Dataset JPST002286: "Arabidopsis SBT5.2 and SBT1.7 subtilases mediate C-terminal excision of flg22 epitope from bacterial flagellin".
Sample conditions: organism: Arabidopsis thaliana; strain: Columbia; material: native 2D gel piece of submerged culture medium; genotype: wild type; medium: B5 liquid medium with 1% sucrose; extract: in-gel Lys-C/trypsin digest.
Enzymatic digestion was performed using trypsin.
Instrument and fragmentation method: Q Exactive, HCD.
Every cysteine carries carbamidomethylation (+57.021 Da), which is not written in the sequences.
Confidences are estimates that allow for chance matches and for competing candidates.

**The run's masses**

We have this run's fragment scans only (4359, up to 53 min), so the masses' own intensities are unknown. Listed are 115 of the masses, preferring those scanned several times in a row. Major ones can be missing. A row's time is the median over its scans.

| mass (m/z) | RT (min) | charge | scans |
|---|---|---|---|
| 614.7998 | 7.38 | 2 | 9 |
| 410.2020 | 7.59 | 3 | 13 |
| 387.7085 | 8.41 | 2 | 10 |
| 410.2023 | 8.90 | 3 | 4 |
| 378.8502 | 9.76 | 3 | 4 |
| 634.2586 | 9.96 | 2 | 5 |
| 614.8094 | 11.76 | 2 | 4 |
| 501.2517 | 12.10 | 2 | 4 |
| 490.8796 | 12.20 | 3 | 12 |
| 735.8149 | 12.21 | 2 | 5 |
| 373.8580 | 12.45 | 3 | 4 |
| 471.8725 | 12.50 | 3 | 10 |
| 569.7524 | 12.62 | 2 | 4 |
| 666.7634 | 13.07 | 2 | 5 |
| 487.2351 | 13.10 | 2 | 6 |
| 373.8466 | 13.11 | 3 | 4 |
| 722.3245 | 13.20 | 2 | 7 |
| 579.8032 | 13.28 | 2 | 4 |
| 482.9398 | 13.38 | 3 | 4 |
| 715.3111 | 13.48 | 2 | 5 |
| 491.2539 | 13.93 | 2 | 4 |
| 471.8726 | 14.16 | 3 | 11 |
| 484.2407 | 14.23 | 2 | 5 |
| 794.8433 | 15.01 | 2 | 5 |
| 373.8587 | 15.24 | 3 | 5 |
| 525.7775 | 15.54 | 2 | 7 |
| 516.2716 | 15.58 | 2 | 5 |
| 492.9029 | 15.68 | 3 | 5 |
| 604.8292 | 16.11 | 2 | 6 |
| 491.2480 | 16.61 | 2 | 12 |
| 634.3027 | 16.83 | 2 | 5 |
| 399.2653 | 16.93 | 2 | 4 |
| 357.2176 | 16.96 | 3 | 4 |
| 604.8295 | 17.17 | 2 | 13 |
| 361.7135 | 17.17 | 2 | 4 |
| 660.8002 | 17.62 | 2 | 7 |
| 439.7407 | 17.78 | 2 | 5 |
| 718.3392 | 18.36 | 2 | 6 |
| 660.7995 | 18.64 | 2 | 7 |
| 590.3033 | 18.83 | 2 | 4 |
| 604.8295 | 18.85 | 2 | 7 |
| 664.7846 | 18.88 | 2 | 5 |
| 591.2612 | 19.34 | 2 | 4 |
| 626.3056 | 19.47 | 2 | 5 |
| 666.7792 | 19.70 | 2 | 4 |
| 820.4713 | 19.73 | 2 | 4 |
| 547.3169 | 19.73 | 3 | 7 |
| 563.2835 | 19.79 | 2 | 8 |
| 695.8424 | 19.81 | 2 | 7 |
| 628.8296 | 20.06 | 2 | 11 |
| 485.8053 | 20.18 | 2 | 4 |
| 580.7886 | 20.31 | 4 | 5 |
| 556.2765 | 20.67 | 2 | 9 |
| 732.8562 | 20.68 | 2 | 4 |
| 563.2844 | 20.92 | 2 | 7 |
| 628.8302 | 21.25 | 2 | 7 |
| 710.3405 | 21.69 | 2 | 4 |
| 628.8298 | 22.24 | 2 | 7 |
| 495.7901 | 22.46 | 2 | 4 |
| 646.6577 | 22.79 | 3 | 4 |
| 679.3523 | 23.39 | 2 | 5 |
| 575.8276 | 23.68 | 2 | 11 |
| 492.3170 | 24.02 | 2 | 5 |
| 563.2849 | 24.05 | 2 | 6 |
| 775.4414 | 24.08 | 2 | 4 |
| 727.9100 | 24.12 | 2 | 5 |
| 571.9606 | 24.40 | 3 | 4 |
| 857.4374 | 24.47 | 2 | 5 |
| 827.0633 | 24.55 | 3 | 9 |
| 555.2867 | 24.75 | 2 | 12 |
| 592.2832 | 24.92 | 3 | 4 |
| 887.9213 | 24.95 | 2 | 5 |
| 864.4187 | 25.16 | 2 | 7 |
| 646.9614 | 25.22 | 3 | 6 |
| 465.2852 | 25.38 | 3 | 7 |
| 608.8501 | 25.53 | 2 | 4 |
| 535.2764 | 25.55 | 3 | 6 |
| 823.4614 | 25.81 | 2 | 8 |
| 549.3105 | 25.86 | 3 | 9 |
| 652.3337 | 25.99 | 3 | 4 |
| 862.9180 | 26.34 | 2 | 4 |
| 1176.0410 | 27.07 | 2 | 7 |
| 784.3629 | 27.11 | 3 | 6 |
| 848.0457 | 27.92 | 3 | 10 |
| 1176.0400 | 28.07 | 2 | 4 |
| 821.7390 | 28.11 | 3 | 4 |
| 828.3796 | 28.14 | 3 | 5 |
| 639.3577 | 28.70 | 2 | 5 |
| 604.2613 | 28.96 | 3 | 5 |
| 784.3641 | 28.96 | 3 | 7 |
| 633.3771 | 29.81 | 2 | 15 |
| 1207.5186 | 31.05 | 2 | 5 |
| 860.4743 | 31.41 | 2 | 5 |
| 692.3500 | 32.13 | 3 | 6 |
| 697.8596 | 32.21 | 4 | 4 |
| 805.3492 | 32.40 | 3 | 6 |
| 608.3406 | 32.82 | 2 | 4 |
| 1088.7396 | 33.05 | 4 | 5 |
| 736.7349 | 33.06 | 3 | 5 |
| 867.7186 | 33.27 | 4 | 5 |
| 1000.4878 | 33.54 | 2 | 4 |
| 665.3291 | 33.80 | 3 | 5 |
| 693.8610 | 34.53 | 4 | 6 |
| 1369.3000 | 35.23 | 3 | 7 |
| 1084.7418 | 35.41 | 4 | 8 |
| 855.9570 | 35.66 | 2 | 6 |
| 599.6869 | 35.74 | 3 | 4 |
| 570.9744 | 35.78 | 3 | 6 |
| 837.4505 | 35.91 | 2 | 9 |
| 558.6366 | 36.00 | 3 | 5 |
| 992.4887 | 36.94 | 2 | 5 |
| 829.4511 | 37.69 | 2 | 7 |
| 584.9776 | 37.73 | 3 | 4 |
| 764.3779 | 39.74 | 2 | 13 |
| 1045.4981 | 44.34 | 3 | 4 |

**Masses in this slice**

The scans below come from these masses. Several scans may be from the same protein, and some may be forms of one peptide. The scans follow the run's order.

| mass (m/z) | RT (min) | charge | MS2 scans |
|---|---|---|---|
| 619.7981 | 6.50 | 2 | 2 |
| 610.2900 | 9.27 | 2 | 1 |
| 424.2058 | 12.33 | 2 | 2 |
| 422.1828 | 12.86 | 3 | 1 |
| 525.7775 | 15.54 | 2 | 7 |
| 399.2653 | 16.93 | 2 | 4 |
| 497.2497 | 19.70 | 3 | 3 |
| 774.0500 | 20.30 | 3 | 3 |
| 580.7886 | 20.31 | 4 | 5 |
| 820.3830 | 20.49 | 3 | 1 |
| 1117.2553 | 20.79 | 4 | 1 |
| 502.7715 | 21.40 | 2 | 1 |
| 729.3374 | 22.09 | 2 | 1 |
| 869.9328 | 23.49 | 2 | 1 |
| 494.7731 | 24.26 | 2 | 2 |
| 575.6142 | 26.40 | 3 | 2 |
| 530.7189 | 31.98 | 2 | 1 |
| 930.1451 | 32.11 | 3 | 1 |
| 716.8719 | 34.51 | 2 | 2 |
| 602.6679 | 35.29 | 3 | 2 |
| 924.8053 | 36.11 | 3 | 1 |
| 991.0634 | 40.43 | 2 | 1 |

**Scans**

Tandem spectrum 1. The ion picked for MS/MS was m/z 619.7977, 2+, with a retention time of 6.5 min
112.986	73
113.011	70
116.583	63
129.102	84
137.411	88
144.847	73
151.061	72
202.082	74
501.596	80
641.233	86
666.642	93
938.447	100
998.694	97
Ions assigned: 129.102 -> y_1-18, 202.082 -> b_3, 938.447 -> y_9
Proposed peptide: SGGVTDDSGSTKK, 60% or something else, 40%
Protein: Fasciclin-like arabinogalactan protein 9 (FLA9, Q9ZWA8, Arabidopsis thaliana), if the peptide is right

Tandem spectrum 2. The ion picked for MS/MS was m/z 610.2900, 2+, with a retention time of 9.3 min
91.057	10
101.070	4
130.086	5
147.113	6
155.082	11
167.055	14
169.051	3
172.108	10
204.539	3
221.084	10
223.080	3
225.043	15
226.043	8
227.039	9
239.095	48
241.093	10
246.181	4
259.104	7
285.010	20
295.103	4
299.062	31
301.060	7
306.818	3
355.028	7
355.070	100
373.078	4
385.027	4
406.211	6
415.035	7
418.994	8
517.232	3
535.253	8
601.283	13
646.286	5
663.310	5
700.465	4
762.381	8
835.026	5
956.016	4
Ions assigned: 101.070 -> a_1, 130.086 -> y_1-17, 147.113 -> y_1, 172.108 -> a_2, 246.181 -> y_2, 406.211 -> y_3, 535.253 -> y_4, 601.283 -> precursor-18^2+, 646.286 -> y_5-17, 663.310 -> y_5, 762.381 -> y_6
Proposed peptide: QASGNVQECVK, 99%
Protein: Inactive GDSL esterase/lipase-like protein 25 (MVP1, Q7XA74, Arabidopsis thaliana)

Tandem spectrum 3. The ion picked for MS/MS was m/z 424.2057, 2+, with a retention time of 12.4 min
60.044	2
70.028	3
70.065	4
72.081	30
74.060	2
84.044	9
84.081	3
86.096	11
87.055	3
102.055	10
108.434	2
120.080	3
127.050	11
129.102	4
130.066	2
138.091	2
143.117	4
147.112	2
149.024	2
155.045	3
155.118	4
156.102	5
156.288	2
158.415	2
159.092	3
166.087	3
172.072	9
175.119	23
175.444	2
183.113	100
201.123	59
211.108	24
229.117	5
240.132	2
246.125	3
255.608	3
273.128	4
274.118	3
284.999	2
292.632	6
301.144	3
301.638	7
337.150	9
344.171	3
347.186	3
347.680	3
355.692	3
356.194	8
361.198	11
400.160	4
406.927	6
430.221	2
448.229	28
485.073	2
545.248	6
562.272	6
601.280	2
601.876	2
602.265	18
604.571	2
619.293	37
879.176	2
Ions assigned: 60.044 -> imm S, 72.081 -> imm V, 84.044 -> imm E-18, 87.055 -> imm N, 102.055 -> a_1, 159.092 -> imm W, 172.072 -> internal GN, 175.119 -> y_1, 201.123 -> a_2, 211.108 -> b_2-18, 229.117 -> b_2, 246.125 -> internal SW-28, 273.128 -> y_4-17^2+, 274.118 -> internal SW, 301.144 -> y_5-18^2+, 301.638 -> y_5-17^2+, 344.171 -> y_2-17, 361.198 -> y_2, 430.221 -> y_3-18, 448.229 -> y_3, 545.248 -> y_4-17, 562.272 -> y_4, 601.280 -> y_5-18, 602.265 -> y_5-17, 619.293 -> y_5
Proposed peptide: EVGNSWR, 99%
Protein: Alpha-galactosidase 3 (AGAL3, Q8VXZ7, Arabidopsis thaliana)

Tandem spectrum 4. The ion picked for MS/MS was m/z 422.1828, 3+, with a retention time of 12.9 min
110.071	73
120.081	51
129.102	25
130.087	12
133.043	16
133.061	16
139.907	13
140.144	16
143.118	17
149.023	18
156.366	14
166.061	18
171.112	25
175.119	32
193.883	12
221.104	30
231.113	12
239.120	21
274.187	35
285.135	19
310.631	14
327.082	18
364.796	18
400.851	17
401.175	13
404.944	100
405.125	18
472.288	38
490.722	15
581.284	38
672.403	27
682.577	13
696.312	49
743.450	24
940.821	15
Ions assigned: 110.071 -> imm H, 120.081 -> imm F, 133.043 -> imm C(cam), 175.119 -> y_1, 221.104 -> b_2-64, 274.187 -> y_2, 400.851 -> precursor-64^3+, 490.722 -> y_7^2+, 581.284 -> y_4, 696.312 -> y_5
Proposed peptide: M[+15.9949]HFHDCFVR, 99%
Protein: Peroxidase 39 (PER39, Q9SUT2, Arabidopsis thaliana) (or a close relative)

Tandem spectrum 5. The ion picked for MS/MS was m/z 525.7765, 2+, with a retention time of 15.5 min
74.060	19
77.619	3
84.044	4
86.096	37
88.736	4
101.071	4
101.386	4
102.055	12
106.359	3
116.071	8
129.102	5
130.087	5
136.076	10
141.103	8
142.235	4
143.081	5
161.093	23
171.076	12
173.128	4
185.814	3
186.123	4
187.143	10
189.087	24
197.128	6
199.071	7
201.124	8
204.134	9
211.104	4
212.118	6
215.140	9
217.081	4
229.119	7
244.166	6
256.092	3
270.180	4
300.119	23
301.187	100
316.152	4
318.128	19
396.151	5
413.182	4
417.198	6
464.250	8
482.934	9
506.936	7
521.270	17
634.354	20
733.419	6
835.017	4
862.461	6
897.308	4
Ions assigned: 74.060 -> a_1, 84.044 -> imm E-18, 86.096 -> imm L/I, 102.055 -> imm E, 129.102 -> y_1-18, 130.087 -> y_1-17, 161.093 -> a_2, 171.076 -> b_2-18, 189.087 -> b_2, 199.071 -> internal SE-18, 211.104 -> internal EV-18, 217.081 -> internal SE, 229.119 -> internal EV, 300.119 -> b_3-18, 318.128 -> b_3, 417.198 -> b_4, 521.270 -> y_4, 634.354 -> y_5, 733.419 -> y_6, 862.461 -> y_7
Proposed peptide: TSEVLLNM[+15.9949]K, 99%
Protein: ABC transporter C family member 6 (ABCC6, Q8VZZ4, Arabidopsis thaliana)

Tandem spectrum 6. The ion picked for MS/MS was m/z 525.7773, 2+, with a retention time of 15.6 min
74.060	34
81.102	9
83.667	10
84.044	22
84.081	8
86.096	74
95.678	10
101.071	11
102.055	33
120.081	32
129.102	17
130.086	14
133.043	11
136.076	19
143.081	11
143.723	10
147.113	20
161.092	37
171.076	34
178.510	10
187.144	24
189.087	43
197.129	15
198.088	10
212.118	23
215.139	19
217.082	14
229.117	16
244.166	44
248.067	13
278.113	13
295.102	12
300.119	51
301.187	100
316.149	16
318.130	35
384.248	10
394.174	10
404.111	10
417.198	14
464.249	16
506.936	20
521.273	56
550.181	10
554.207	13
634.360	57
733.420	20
Same precursor as scan 5 and at about the same time. Recurring here: that scan's b_2, b_3, b_4, y_4, y_5 and y_6.
Ions assigned: 74.060 -> a_1, 84.044 -> imm E-18, 84.081 -> imm K-17, 86.096 -> imm L/I, 102.055 -> imm E, 129.102 -> y_1-18, 130.086 -> y_1-17, 147.113 -> y_1, 161.092 -> a_2, 171.076 -> b_2-18, 189.087 -> b_2, 217.082 -> internal SE, 229.117 -> internal EV, 300.119 -> b_3-18, 316.149 -> internal SEV, 318.130 -> b_3, 417.198 -> b_4, 521.273 -> y_4, 634.360 -> y_5, 733.420 -> y_6
Proposed peptide: TSEVLLNM[+15.9949]K, 99%
Protein: ABC transporter C family member 6 (ABCC6, Q8VZZ4, Arabidopsis thaliana)

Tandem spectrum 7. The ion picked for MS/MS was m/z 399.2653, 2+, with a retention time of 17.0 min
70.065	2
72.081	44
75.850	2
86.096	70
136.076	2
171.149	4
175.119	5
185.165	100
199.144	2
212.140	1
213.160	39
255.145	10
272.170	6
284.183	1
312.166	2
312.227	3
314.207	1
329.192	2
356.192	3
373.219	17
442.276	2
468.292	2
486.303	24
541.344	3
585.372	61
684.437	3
Ions assigned: 70.065 -> imm P, 72.081 -> imm V, 86.096 -> imm L/I, 171.149 -> internal VV-28, 175.119 -> y_1, 185.165 -> a_2, 199.144 -> internal VV, 213.160 -> b_2, 255.145 -> y_2-17, 272.170 -> y_2, 284.183 -> y_5-18^2+, 312.227 -> b_3, 314.207 -> internal VIT, 356.192 -> y_3-17, 373.219 -> y_3, 468.292 -> y_4-18, 486.303 -> y_4, 585.372 -> y_5, 684.437 -> y_6
Proposed peptide: LVVITPR, 99%
Protein: Early nodulin-like protein 15 (ENODL15, Q9SZ51, Arabidopsis thaliana)

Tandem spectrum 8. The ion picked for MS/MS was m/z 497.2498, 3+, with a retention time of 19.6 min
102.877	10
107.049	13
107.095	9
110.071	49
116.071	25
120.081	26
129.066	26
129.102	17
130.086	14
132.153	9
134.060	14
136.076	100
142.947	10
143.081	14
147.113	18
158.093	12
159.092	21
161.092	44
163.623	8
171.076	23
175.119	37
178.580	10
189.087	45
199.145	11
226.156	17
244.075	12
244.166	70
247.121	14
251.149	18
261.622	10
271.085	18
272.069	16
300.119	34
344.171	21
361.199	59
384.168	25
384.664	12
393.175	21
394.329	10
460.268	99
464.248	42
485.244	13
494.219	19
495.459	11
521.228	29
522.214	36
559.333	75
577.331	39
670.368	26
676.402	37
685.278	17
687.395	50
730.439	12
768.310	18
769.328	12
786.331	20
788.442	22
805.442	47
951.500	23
Ions assigned: 110.071 -> imm H, 136.076 -> imm Y, 158.093 -> y_1-17, 159.092 -> imm W, 175.119 -> y_1, 199.145 -> internal VV, 251.149 -> internal LH, 271.085 -> b_2-18, 272.069 -> b_2-17, 344.171 -> y_2-17, 361.199 -> y_2, 384.168 -> b_3-18, 393.175 -> b_6-18^2+, 460.268 -> y_3, 521.228 -> b_4-18, 522.214 -> b_4-17, 559.333 -> y_4, 670.368 -> y_5-17, 685.278 -> b_5-17, 687.395 -> y_5, 786.331 -> b_6-17, 788.442 -> y_6, 951.500 -> y_7
Proposed peptide: QCLHYTQVVWR, 99%
Protein: Pathogenesis-related protein 1 (At1g50060, Q9LPM7, Arabidopsis thaliana)
Apparently also in the isolation window: TSEVIGYPK/2 at m/z 497.27, with 147.113 -> y_1, 189.087 -> b_2, 244.166 -> y_2, 464.248 -> y_4, 577.331 -> y_5, 676.402 -> y_6, 805.442 -> y_7

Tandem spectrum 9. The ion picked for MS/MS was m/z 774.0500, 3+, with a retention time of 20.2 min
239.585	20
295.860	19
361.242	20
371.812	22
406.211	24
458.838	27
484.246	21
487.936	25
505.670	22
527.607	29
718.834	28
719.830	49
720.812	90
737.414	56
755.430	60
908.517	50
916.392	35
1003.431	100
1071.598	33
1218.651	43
Ions assigned: 908.517 -> b_9, 916.392 -> y_8, 1003.431 -> y_9, 1071.598 -> b_10, 1218.651 -> b_11
Proposed peptide: VKLDQAGPVYFVSGTEGHCQK, 90%
Protein: Early nodulin-like protein 15 (ENODL15, Q9SZ51, Arabidopsis thaliana)

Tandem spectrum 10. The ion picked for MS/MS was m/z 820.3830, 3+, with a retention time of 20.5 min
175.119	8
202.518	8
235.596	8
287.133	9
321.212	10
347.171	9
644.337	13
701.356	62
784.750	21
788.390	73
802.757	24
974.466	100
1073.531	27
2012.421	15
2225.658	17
Ions assigned: 175.119 -> y_1, 347.171 -> y_3, 644.337 -> y_6, 701.356 -> y_7, 788.390 -> y_8, 974.466 -> y_9, 1073.531 -> y_10
Proposed peptide: KIQANGENDCQQVWSGPLSGDR, 90%
Protein: Alpha-galactosidase 3 (AGAL3, Q8VXZ7, Arabidopsis thaliana)

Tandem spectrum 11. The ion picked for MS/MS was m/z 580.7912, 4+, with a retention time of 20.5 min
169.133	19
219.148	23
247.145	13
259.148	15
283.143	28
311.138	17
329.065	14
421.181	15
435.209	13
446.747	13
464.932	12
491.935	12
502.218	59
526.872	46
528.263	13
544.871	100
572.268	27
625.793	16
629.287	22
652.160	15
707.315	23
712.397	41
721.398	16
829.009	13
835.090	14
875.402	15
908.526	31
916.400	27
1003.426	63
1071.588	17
The same neutral mass as scan 9, in a different charge state and at about the same time. The peaks in common include that scan's b_9, b_10, y_8 and y_9.
Ions assigned: 219.148 -> internal FV-28, 247.145 -> internal FV, 311.138 -> internal YF, 421.181 -> y_7-18^2+, 435.209 -> y_3, 502.218 -> y_9^2+, 572.268 -> y_4, 629.287 -> y_5, 712.397 -> b_7, 908.526 -> b_9, 916.400 -> y_8, 1003.426 -> y_9, 1071.588 -> b_10
Proposed peptide: VKLDQAGPVYFVSGTEGHCQK, 90%
Protein: Early nodulin-like protein 15 (ENODL15, Q9SZ51, Arabidopsis thaliana)

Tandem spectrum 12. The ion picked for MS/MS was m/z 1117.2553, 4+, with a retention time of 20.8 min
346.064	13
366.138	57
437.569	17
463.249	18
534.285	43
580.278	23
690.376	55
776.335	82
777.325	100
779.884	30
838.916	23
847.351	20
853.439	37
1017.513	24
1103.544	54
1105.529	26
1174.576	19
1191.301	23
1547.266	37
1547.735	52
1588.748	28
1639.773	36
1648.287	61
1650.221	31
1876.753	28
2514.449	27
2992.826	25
Ions assigned: no assignments
Proposed peptide: unassigned

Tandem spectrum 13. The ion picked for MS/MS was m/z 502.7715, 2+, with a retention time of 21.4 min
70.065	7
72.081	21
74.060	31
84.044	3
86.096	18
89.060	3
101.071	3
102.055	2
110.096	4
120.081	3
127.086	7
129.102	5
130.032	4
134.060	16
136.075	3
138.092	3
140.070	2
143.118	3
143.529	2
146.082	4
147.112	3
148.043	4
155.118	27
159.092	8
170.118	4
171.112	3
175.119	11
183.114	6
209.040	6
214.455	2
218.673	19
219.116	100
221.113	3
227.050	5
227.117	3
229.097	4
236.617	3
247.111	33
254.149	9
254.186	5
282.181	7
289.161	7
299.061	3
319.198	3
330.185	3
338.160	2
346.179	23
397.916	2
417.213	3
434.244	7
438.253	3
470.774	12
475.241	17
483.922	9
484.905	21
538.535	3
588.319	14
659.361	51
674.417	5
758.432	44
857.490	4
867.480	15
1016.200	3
Ions assigned: 72.081 -> imm V, 86.096 -> imm L/I, 143.118 -> internal VA-28, 159.092 -> imm W, 171.112 -> internal VA, 175.119 -> y_1, 183.114 -> b_2-64, 219.116 -> a_2, 229.097 -> b_2-18, 247.111 -> b_2, 282.181 -> b_3-64, 289.161 -> y_2, 330.185 -> y_5^2+, 346.179 -> b_3, 417.213 -> b_4, 470.774 -> precursor-64^2+, 475.241 -> y_3, 588.319 -> y_4, 659.361 -> y_5, 758.432 -> y_6, 857.490 -> y_7
Proposed peptide: M[+15.9949]VVALWNR, 99%
Protein: Alpha-galactosidase 3 (AGAL3, Q8VXZ7, Arabidopsis thaliana)

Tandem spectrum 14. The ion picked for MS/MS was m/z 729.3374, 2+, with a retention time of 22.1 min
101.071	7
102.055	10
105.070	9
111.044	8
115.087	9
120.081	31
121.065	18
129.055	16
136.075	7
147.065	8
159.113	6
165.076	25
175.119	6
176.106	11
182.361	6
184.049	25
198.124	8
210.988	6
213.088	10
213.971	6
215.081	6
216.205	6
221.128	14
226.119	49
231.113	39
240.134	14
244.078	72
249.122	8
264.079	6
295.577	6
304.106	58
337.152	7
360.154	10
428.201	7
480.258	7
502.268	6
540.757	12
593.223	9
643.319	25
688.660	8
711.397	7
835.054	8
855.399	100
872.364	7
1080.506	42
Ions assigned: 101.071 -> imm Q, 102.055 -> imm E, 120.081 -> imm F, 136.075 -> imm Y, 175.119 -> y_1, 198.124 -> internal PQ-28, 213.088 -> internal PD, 221.128 -> a_2, 226.119 -> internal PQ, 231.113 -> b_2-18, 249.122 -> b_2, 360.154 -> b_3-18, 428.201 -> y_7^2+, 480.258 -> y_4, 540.757 -> y_9^2+, 643.319 -> y_5, 855.399 -> y_7, 1080.506 -> y_9
Proposed peptide: FTEPQPDYSAFR, 99%
Protein: Bifunctional purple acid phosphatase 26 (PAP26, Q949Y3, Arabidopsis thaliana)

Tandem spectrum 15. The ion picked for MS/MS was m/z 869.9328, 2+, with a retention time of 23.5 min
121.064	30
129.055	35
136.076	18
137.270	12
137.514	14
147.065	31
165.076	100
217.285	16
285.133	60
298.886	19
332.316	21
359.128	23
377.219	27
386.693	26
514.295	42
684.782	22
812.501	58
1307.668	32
Ions assigned: 136.076 -> imm Y, 514.295 -> y_4, 812.501 -> y_7
Proposed peptide: YDNCFNLGIKPIER, 60% or something else, 40%
Protein: Alpha-galactosidase 3 (AGAL3, Q8VXZ7, Arabidopsis thaliana), if the peptide is right

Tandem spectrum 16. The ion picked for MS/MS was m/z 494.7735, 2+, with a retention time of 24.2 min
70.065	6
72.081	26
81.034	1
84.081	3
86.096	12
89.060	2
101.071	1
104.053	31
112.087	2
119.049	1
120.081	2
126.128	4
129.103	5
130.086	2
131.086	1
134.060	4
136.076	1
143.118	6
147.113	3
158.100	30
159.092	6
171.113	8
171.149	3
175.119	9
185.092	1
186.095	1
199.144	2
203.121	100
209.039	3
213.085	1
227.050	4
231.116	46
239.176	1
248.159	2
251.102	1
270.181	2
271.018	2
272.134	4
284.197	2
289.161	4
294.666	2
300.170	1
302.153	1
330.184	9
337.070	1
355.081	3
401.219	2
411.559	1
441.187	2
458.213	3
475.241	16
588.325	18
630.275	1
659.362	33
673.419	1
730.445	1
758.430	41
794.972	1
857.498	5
Relative to scan 13, this peptide measures about 16.00 Da lighter. The peaks in common include scan 13's y_1, y_2, y_3, y_4, y_5, y_6 and y_7. Shifted by that mass: scan 13's b_2 to 231.116, b_3 to 330.184, b_4 to 401.219.
Ions assigned: 72.081 -> imm V, 86.096 -> imm L/I, 104.053 -> imm M, 112.087 -> imm R-17, 143.118 -> internal VA-28, 159.092 -> imm W, 171.113 -> internal VA, 171.149 -> internal VV-28, 175.119 -> y_1, 199.144 -> internal VV, 203.121 -> a_2, 231.116 -> b_2, 270.181 -> internal VVA, 272.134 -> y_2-17, 284.197 -> internal VAL, 289.161 -> y_2, 294.666 -> y_4^2+, 300.170 -> internal LW, 330.184 -> b_3, 401.219 -> b_4, 458.213 -> y_3-17, 475.241 -> y_3, 588.325 -> y_4, 659.362 -> y_5, 758.430 -> y_6, 857.498 -> y_7
Proposed peptide: MVVALWNR, 99%
Protein: Alpha-galactosidase 3 (AGAL3, Q8VXZ7, Arabidopsis thaliana)

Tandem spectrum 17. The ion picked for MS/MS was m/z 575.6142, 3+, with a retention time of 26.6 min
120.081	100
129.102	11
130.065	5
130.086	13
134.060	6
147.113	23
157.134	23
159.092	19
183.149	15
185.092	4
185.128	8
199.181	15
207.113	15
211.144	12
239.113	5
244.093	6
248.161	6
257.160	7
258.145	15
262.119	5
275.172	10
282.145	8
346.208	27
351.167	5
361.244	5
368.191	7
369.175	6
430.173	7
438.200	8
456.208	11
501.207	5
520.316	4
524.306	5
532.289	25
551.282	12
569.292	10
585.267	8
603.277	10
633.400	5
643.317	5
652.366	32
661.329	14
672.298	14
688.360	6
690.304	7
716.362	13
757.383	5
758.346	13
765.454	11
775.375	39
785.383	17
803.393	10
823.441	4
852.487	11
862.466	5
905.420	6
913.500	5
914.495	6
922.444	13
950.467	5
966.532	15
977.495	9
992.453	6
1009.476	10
Ions assigned: 120.081 -> imm F, 129.102 -> y_1-18, 130.086 -> y_1-17, 147.113 -> y_1, 159.092 -> imm W, 183.149 -> a_2, 185.092 -> internal PS, 211.144 -> b_2, 244.093 -> internal NE, 257.160 -> y_2-18, 258.145 -> y_2-17, 262.119 -> internal FN, 275.172 -> y_2, 282.145 -> internal PPS, 346.208 -> y_3, 369.175 -> internal PPSS, 430.173 -> internal NEW, 456.208 -> internal PPSSS, 501.207 -> internal NEWA, 532.289 -> y_4, 551.282 -> b_6-18, 569.292 -> b_6, 603.277 -> internal PPSSSF, 643.317 -> y_5-18, 661.329 -> y_5, 716.362 -> b_7, 758.346 -> y_6-17, 775.375 -> y_6, 785.383 -> b_8-18, 803.393 -> b_8, 905.420 -> y_7-17, 922.444 -> y_7, 950.467 -> b_9, 992.453 -> y_8-17, 1009.476 -> y_8
Proposed peptide: IPPSSSFSFNEWAQK, 99%
Protein: Early nodulin-like protein 15 (ENODL15, Q9SZ51, Arabidopsis thaliana)
Apparently also in the isolation window: ALNSIGAYLTK/2 at m/z 575.82, with 185.128 -> b_2, 248.161 -> y_2, 361.244 -> y_3, 524.306 -> y_4, 652.366 -> y_6, 765.454 -> y_7, 852.487 -> y_8, 966.532 -> y_9

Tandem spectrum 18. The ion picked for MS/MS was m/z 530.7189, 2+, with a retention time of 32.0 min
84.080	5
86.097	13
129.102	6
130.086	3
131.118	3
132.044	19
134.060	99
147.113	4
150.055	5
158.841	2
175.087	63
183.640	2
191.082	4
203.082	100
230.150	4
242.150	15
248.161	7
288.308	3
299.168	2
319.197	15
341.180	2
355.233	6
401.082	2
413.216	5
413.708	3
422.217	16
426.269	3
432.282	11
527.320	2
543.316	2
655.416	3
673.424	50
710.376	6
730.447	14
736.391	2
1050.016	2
Ions assigned: 84.080 -> imm K-17, 129.102 -> y_1-18, 130.086 -> y_1-17, 147.113 -> y_1, 175.087 -> a_2, 203.082 -> b_2, 230.150 -> y_2-64
Proposed peptide: AMDSSSSTM[+15.9949]K, 55% or something else, 45%
Protein: Uncharacterized protein LOC107820017 (LOC107820017, A0A1S4CKF1, Nicotiana tabacum), if the peptide is right

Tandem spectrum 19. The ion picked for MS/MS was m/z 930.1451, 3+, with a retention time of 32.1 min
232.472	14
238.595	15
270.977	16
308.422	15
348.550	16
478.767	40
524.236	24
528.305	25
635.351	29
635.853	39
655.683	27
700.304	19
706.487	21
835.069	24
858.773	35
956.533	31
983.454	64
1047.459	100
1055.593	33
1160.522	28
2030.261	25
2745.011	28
Ions assigned: 478.767 -> b_8^2+, 524.236 -> y_9^2+, 528.305 -> b_9^2+, 635.351 -> b_11^2+, 635.853 -> b_11^2+ isotope, 956.533 -> b_8, 983.454 -> y_9-64, 1047.459 -> y_9, 1055.593 -> b_9, 1160.522 -> y_10
Proposed peptide: QQRPLAVYVVDM[+15.9949]VLLPGEM[+15.9949]FGEHK, 60% or something else, 40%
Protein: Fasciclin-like arabinogalactan protein 9 (FLA9, Q9ZWA8, Arabidopsis thaliana), if the peptide is right

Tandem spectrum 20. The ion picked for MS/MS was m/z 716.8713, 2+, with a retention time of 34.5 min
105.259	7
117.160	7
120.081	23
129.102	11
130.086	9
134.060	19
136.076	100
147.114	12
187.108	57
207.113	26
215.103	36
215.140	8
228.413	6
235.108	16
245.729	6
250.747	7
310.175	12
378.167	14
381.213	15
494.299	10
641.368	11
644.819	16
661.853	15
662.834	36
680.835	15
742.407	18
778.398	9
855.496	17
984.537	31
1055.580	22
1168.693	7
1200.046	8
Ions assigned: 120.081 -> imm F, 129.102 -> y_1-18, 130.086 -> y_1-17, 136.076 -> imm Y, 147.114 -> y_1, 187.108 -> a_2, 207.113 -> internal YA-28, 215.103 -> b_2, 215.140 -> internal IT, 235.108 -> internal YA, 310.175 -> y_2, 378.167 -> b_3, 381.213 -> y_3, 494.299 -> y_4, 641.368 -> y_5, 742.407 -> y_6, 855.496 -> y_7, 984.537 -> y_8, 1055.580 -> y_9
Proposed peptide: DVYAEITFLAYK, 99%
Protein: MATH domain-containing protein (At1g58270, A0A654EPE4, Arabidopsis thaliana)

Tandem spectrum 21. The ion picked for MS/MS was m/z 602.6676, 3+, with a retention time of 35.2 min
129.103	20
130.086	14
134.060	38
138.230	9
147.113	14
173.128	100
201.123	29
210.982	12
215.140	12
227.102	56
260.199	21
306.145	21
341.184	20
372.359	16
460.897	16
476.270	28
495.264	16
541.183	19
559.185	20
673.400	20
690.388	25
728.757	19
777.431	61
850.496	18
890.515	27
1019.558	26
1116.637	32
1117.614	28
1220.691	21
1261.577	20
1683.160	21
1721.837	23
Ions assigned: 129.103 -> y_1-18, 130.086 -> y_1-17, 147.113 -> y_1, 173.128 -> a_2, 201.123 -> b_2, 215.140 -> internal LT, 227.102 -> internal PE, 260.199 -> y_2, 306.145 -> internal TGF, 341.184 -> b_4-18, 476.270 -> y_4, 690.388 -> b_7, 777.431 -> y_7, 890.515 -> y_8, 1019.558 -> y_9
Proposed peptide: SLTGFIAPEISTLSELK, 99%
Protein: Receptor-like kinase TMK4 (TMK4, Q9LK43, Arabidopsis thaliana)

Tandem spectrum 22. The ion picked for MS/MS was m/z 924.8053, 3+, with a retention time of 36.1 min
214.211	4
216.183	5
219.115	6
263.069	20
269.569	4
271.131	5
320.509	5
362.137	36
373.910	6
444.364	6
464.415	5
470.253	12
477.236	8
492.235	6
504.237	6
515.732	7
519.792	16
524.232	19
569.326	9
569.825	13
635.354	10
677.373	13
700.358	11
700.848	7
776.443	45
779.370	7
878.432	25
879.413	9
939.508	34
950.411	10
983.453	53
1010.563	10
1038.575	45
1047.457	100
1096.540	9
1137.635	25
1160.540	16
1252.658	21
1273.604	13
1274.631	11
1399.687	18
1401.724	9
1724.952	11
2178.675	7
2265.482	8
Ions assigned: 470.253 -> b_8-17^2+, 477.236 -> internal YVVD, 492.235 -> y_9-64^2+, 519.792 -> b_9-17^2+, 524.232 -> y_9^2+, 569.326 -> b_10-17^2+, 569.825 -> b_10-17^2+ isotope, 635.354 -> b_11^2+, 677.373 -> b_6-17, 776.443 -> b_7-17, 939.508 -> b_8-17, 950.411 -> y_8, 983.453 -> y_9-64, 1038.575 -> b_9-17, 1047.457 -> y_9, 1096.540 -> y_10-64, 1137.635 -> b_10-17, 1160.540 -> y_10, 1252.658 -> b_11-17
Proposed peptide: QQRPLAVYVVDMVLLPGEM[+15.9949]FGEHK, 60% or something else, 40%
Protein: Fasciclin-like arabinogalactan protein 9 (FLA9, Q9ZWA8, Arabidopsis thaliana), if the peptide is right

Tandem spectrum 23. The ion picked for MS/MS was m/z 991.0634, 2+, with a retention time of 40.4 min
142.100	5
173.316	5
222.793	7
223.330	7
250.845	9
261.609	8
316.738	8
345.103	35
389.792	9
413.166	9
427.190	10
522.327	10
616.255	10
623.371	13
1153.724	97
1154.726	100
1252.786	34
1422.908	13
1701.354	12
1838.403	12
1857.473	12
Ions assigned: 345.103 -> b_3, 522.327 -> internal PPTLL, 616.255 -> b_6, 1153.724 -> y_11, 1154.726 -> y_11 isotope, 1252.786 -> y_12, 1422.908 -> y_14
Proposed peptide: DNDLTGIVPPTLLTLASLK, 90%
Protein: Receptor-like kinase TMK4 (TMK4, Q9LK43, Arabidopsis thaliana)

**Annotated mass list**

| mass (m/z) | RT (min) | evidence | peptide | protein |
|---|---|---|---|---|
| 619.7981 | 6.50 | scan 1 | SGGVTDDSGSTKK (uncertain) | FLA9, if the peptide is right |
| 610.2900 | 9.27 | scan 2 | QASGNVQECVK | MVP1 |
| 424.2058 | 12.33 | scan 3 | EVGNSWR | AGAL3 |
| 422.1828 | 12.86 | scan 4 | M[+15.9949]HFHDCFVR | PER39 (or a close relative) |
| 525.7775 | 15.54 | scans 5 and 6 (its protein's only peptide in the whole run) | TSEVLLNM[+15.9949]K | ABCC6 (rests on one peptide) |
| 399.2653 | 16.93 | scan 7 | LVVITPR | ENODL15 |
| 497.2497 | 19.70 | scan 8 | QCLHYTQVVWR | Pathogenesis-related protein 1 (Q9LPM7) |
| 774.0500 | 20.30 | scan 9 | VKLDQAGPVYFVSGTEGHCQK | ENODL15 |
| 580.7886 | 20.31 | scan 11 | VKLDQAGPVYFVSGTEGHCQK | ENODL15 |
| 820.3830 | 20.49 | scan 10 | KIQANGENDCQQVWSGPLSGDR | AGAL3 |
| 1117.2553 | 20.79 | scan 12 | not assigned | - |
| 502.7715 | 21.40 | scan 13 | M[+15.9949]VVALWNR | AGAL3 |
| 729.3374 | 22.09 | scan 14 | FTEPQPDYSAFR | PAP26 |
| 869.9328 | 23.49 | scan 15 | YDNCFNLGIKPIER (uncertain) | AGAL3, if the peptide is right |
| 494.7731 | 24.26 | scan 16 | MVVALWNR | AGAL3 |
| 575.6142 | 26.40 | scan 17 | IPPSSSFSFNEWAQK | ENODL15 |
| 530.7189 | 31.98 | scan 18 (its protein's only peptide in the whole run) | AMDSSSSTM[+15.9949]K (uncertain) | Uncharacterized protein LOC107820017 (A0A1S4CKF1), if the peptide is right (rests on one peptide) |
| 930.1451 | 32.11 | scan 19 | QQRPLAVYVVDM[+15.9949]VLLPGEM[+15.9949]FGEHK (uncertain) | FLA9, if the peptide is right |
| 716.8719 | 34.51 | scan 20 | DVYAEITFLAYK | MATH domain-containing protein (A0A654EPE4) |
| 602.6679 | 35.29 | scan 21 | SLTGFIAPEISTLSELK | TMK4 |
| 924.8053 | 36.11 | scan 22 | QQRPLAVYVVDMVLLPGEM[+15.9949]FGEHK (uncertain) | FLA9, if the peptide is right |
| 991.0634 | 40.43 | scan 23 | DNDLTGIVPPTLLTLASLK | TMK4 |

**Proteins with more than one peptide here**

- Scans 3, 10, 13 and 16: 3 peptides of Alpha-galactosidase 3 (AGAL3, Q8VXZ7, Arabidopsis thaliana). These scans cover residues 238-244 and 343-372 of its 437 residues. Scan 15 may belong here too.
- Scans 7, 9, 11 and 17: 3 peptides of Early nodulin-like protein 15 (ENODL15, Q9SZ51, Arabidopsis thaliana). These scans cover residues 38-52, 99-119 and 125-131 of its 177 residues.
- Scans 21 and 23: 2 peptides of Receptor-like kinase TMK4 (TMK4, Q9LK43, Arabidopsis thaliana). These scans cover residues 72-88 and 262-280 of its 928 residues.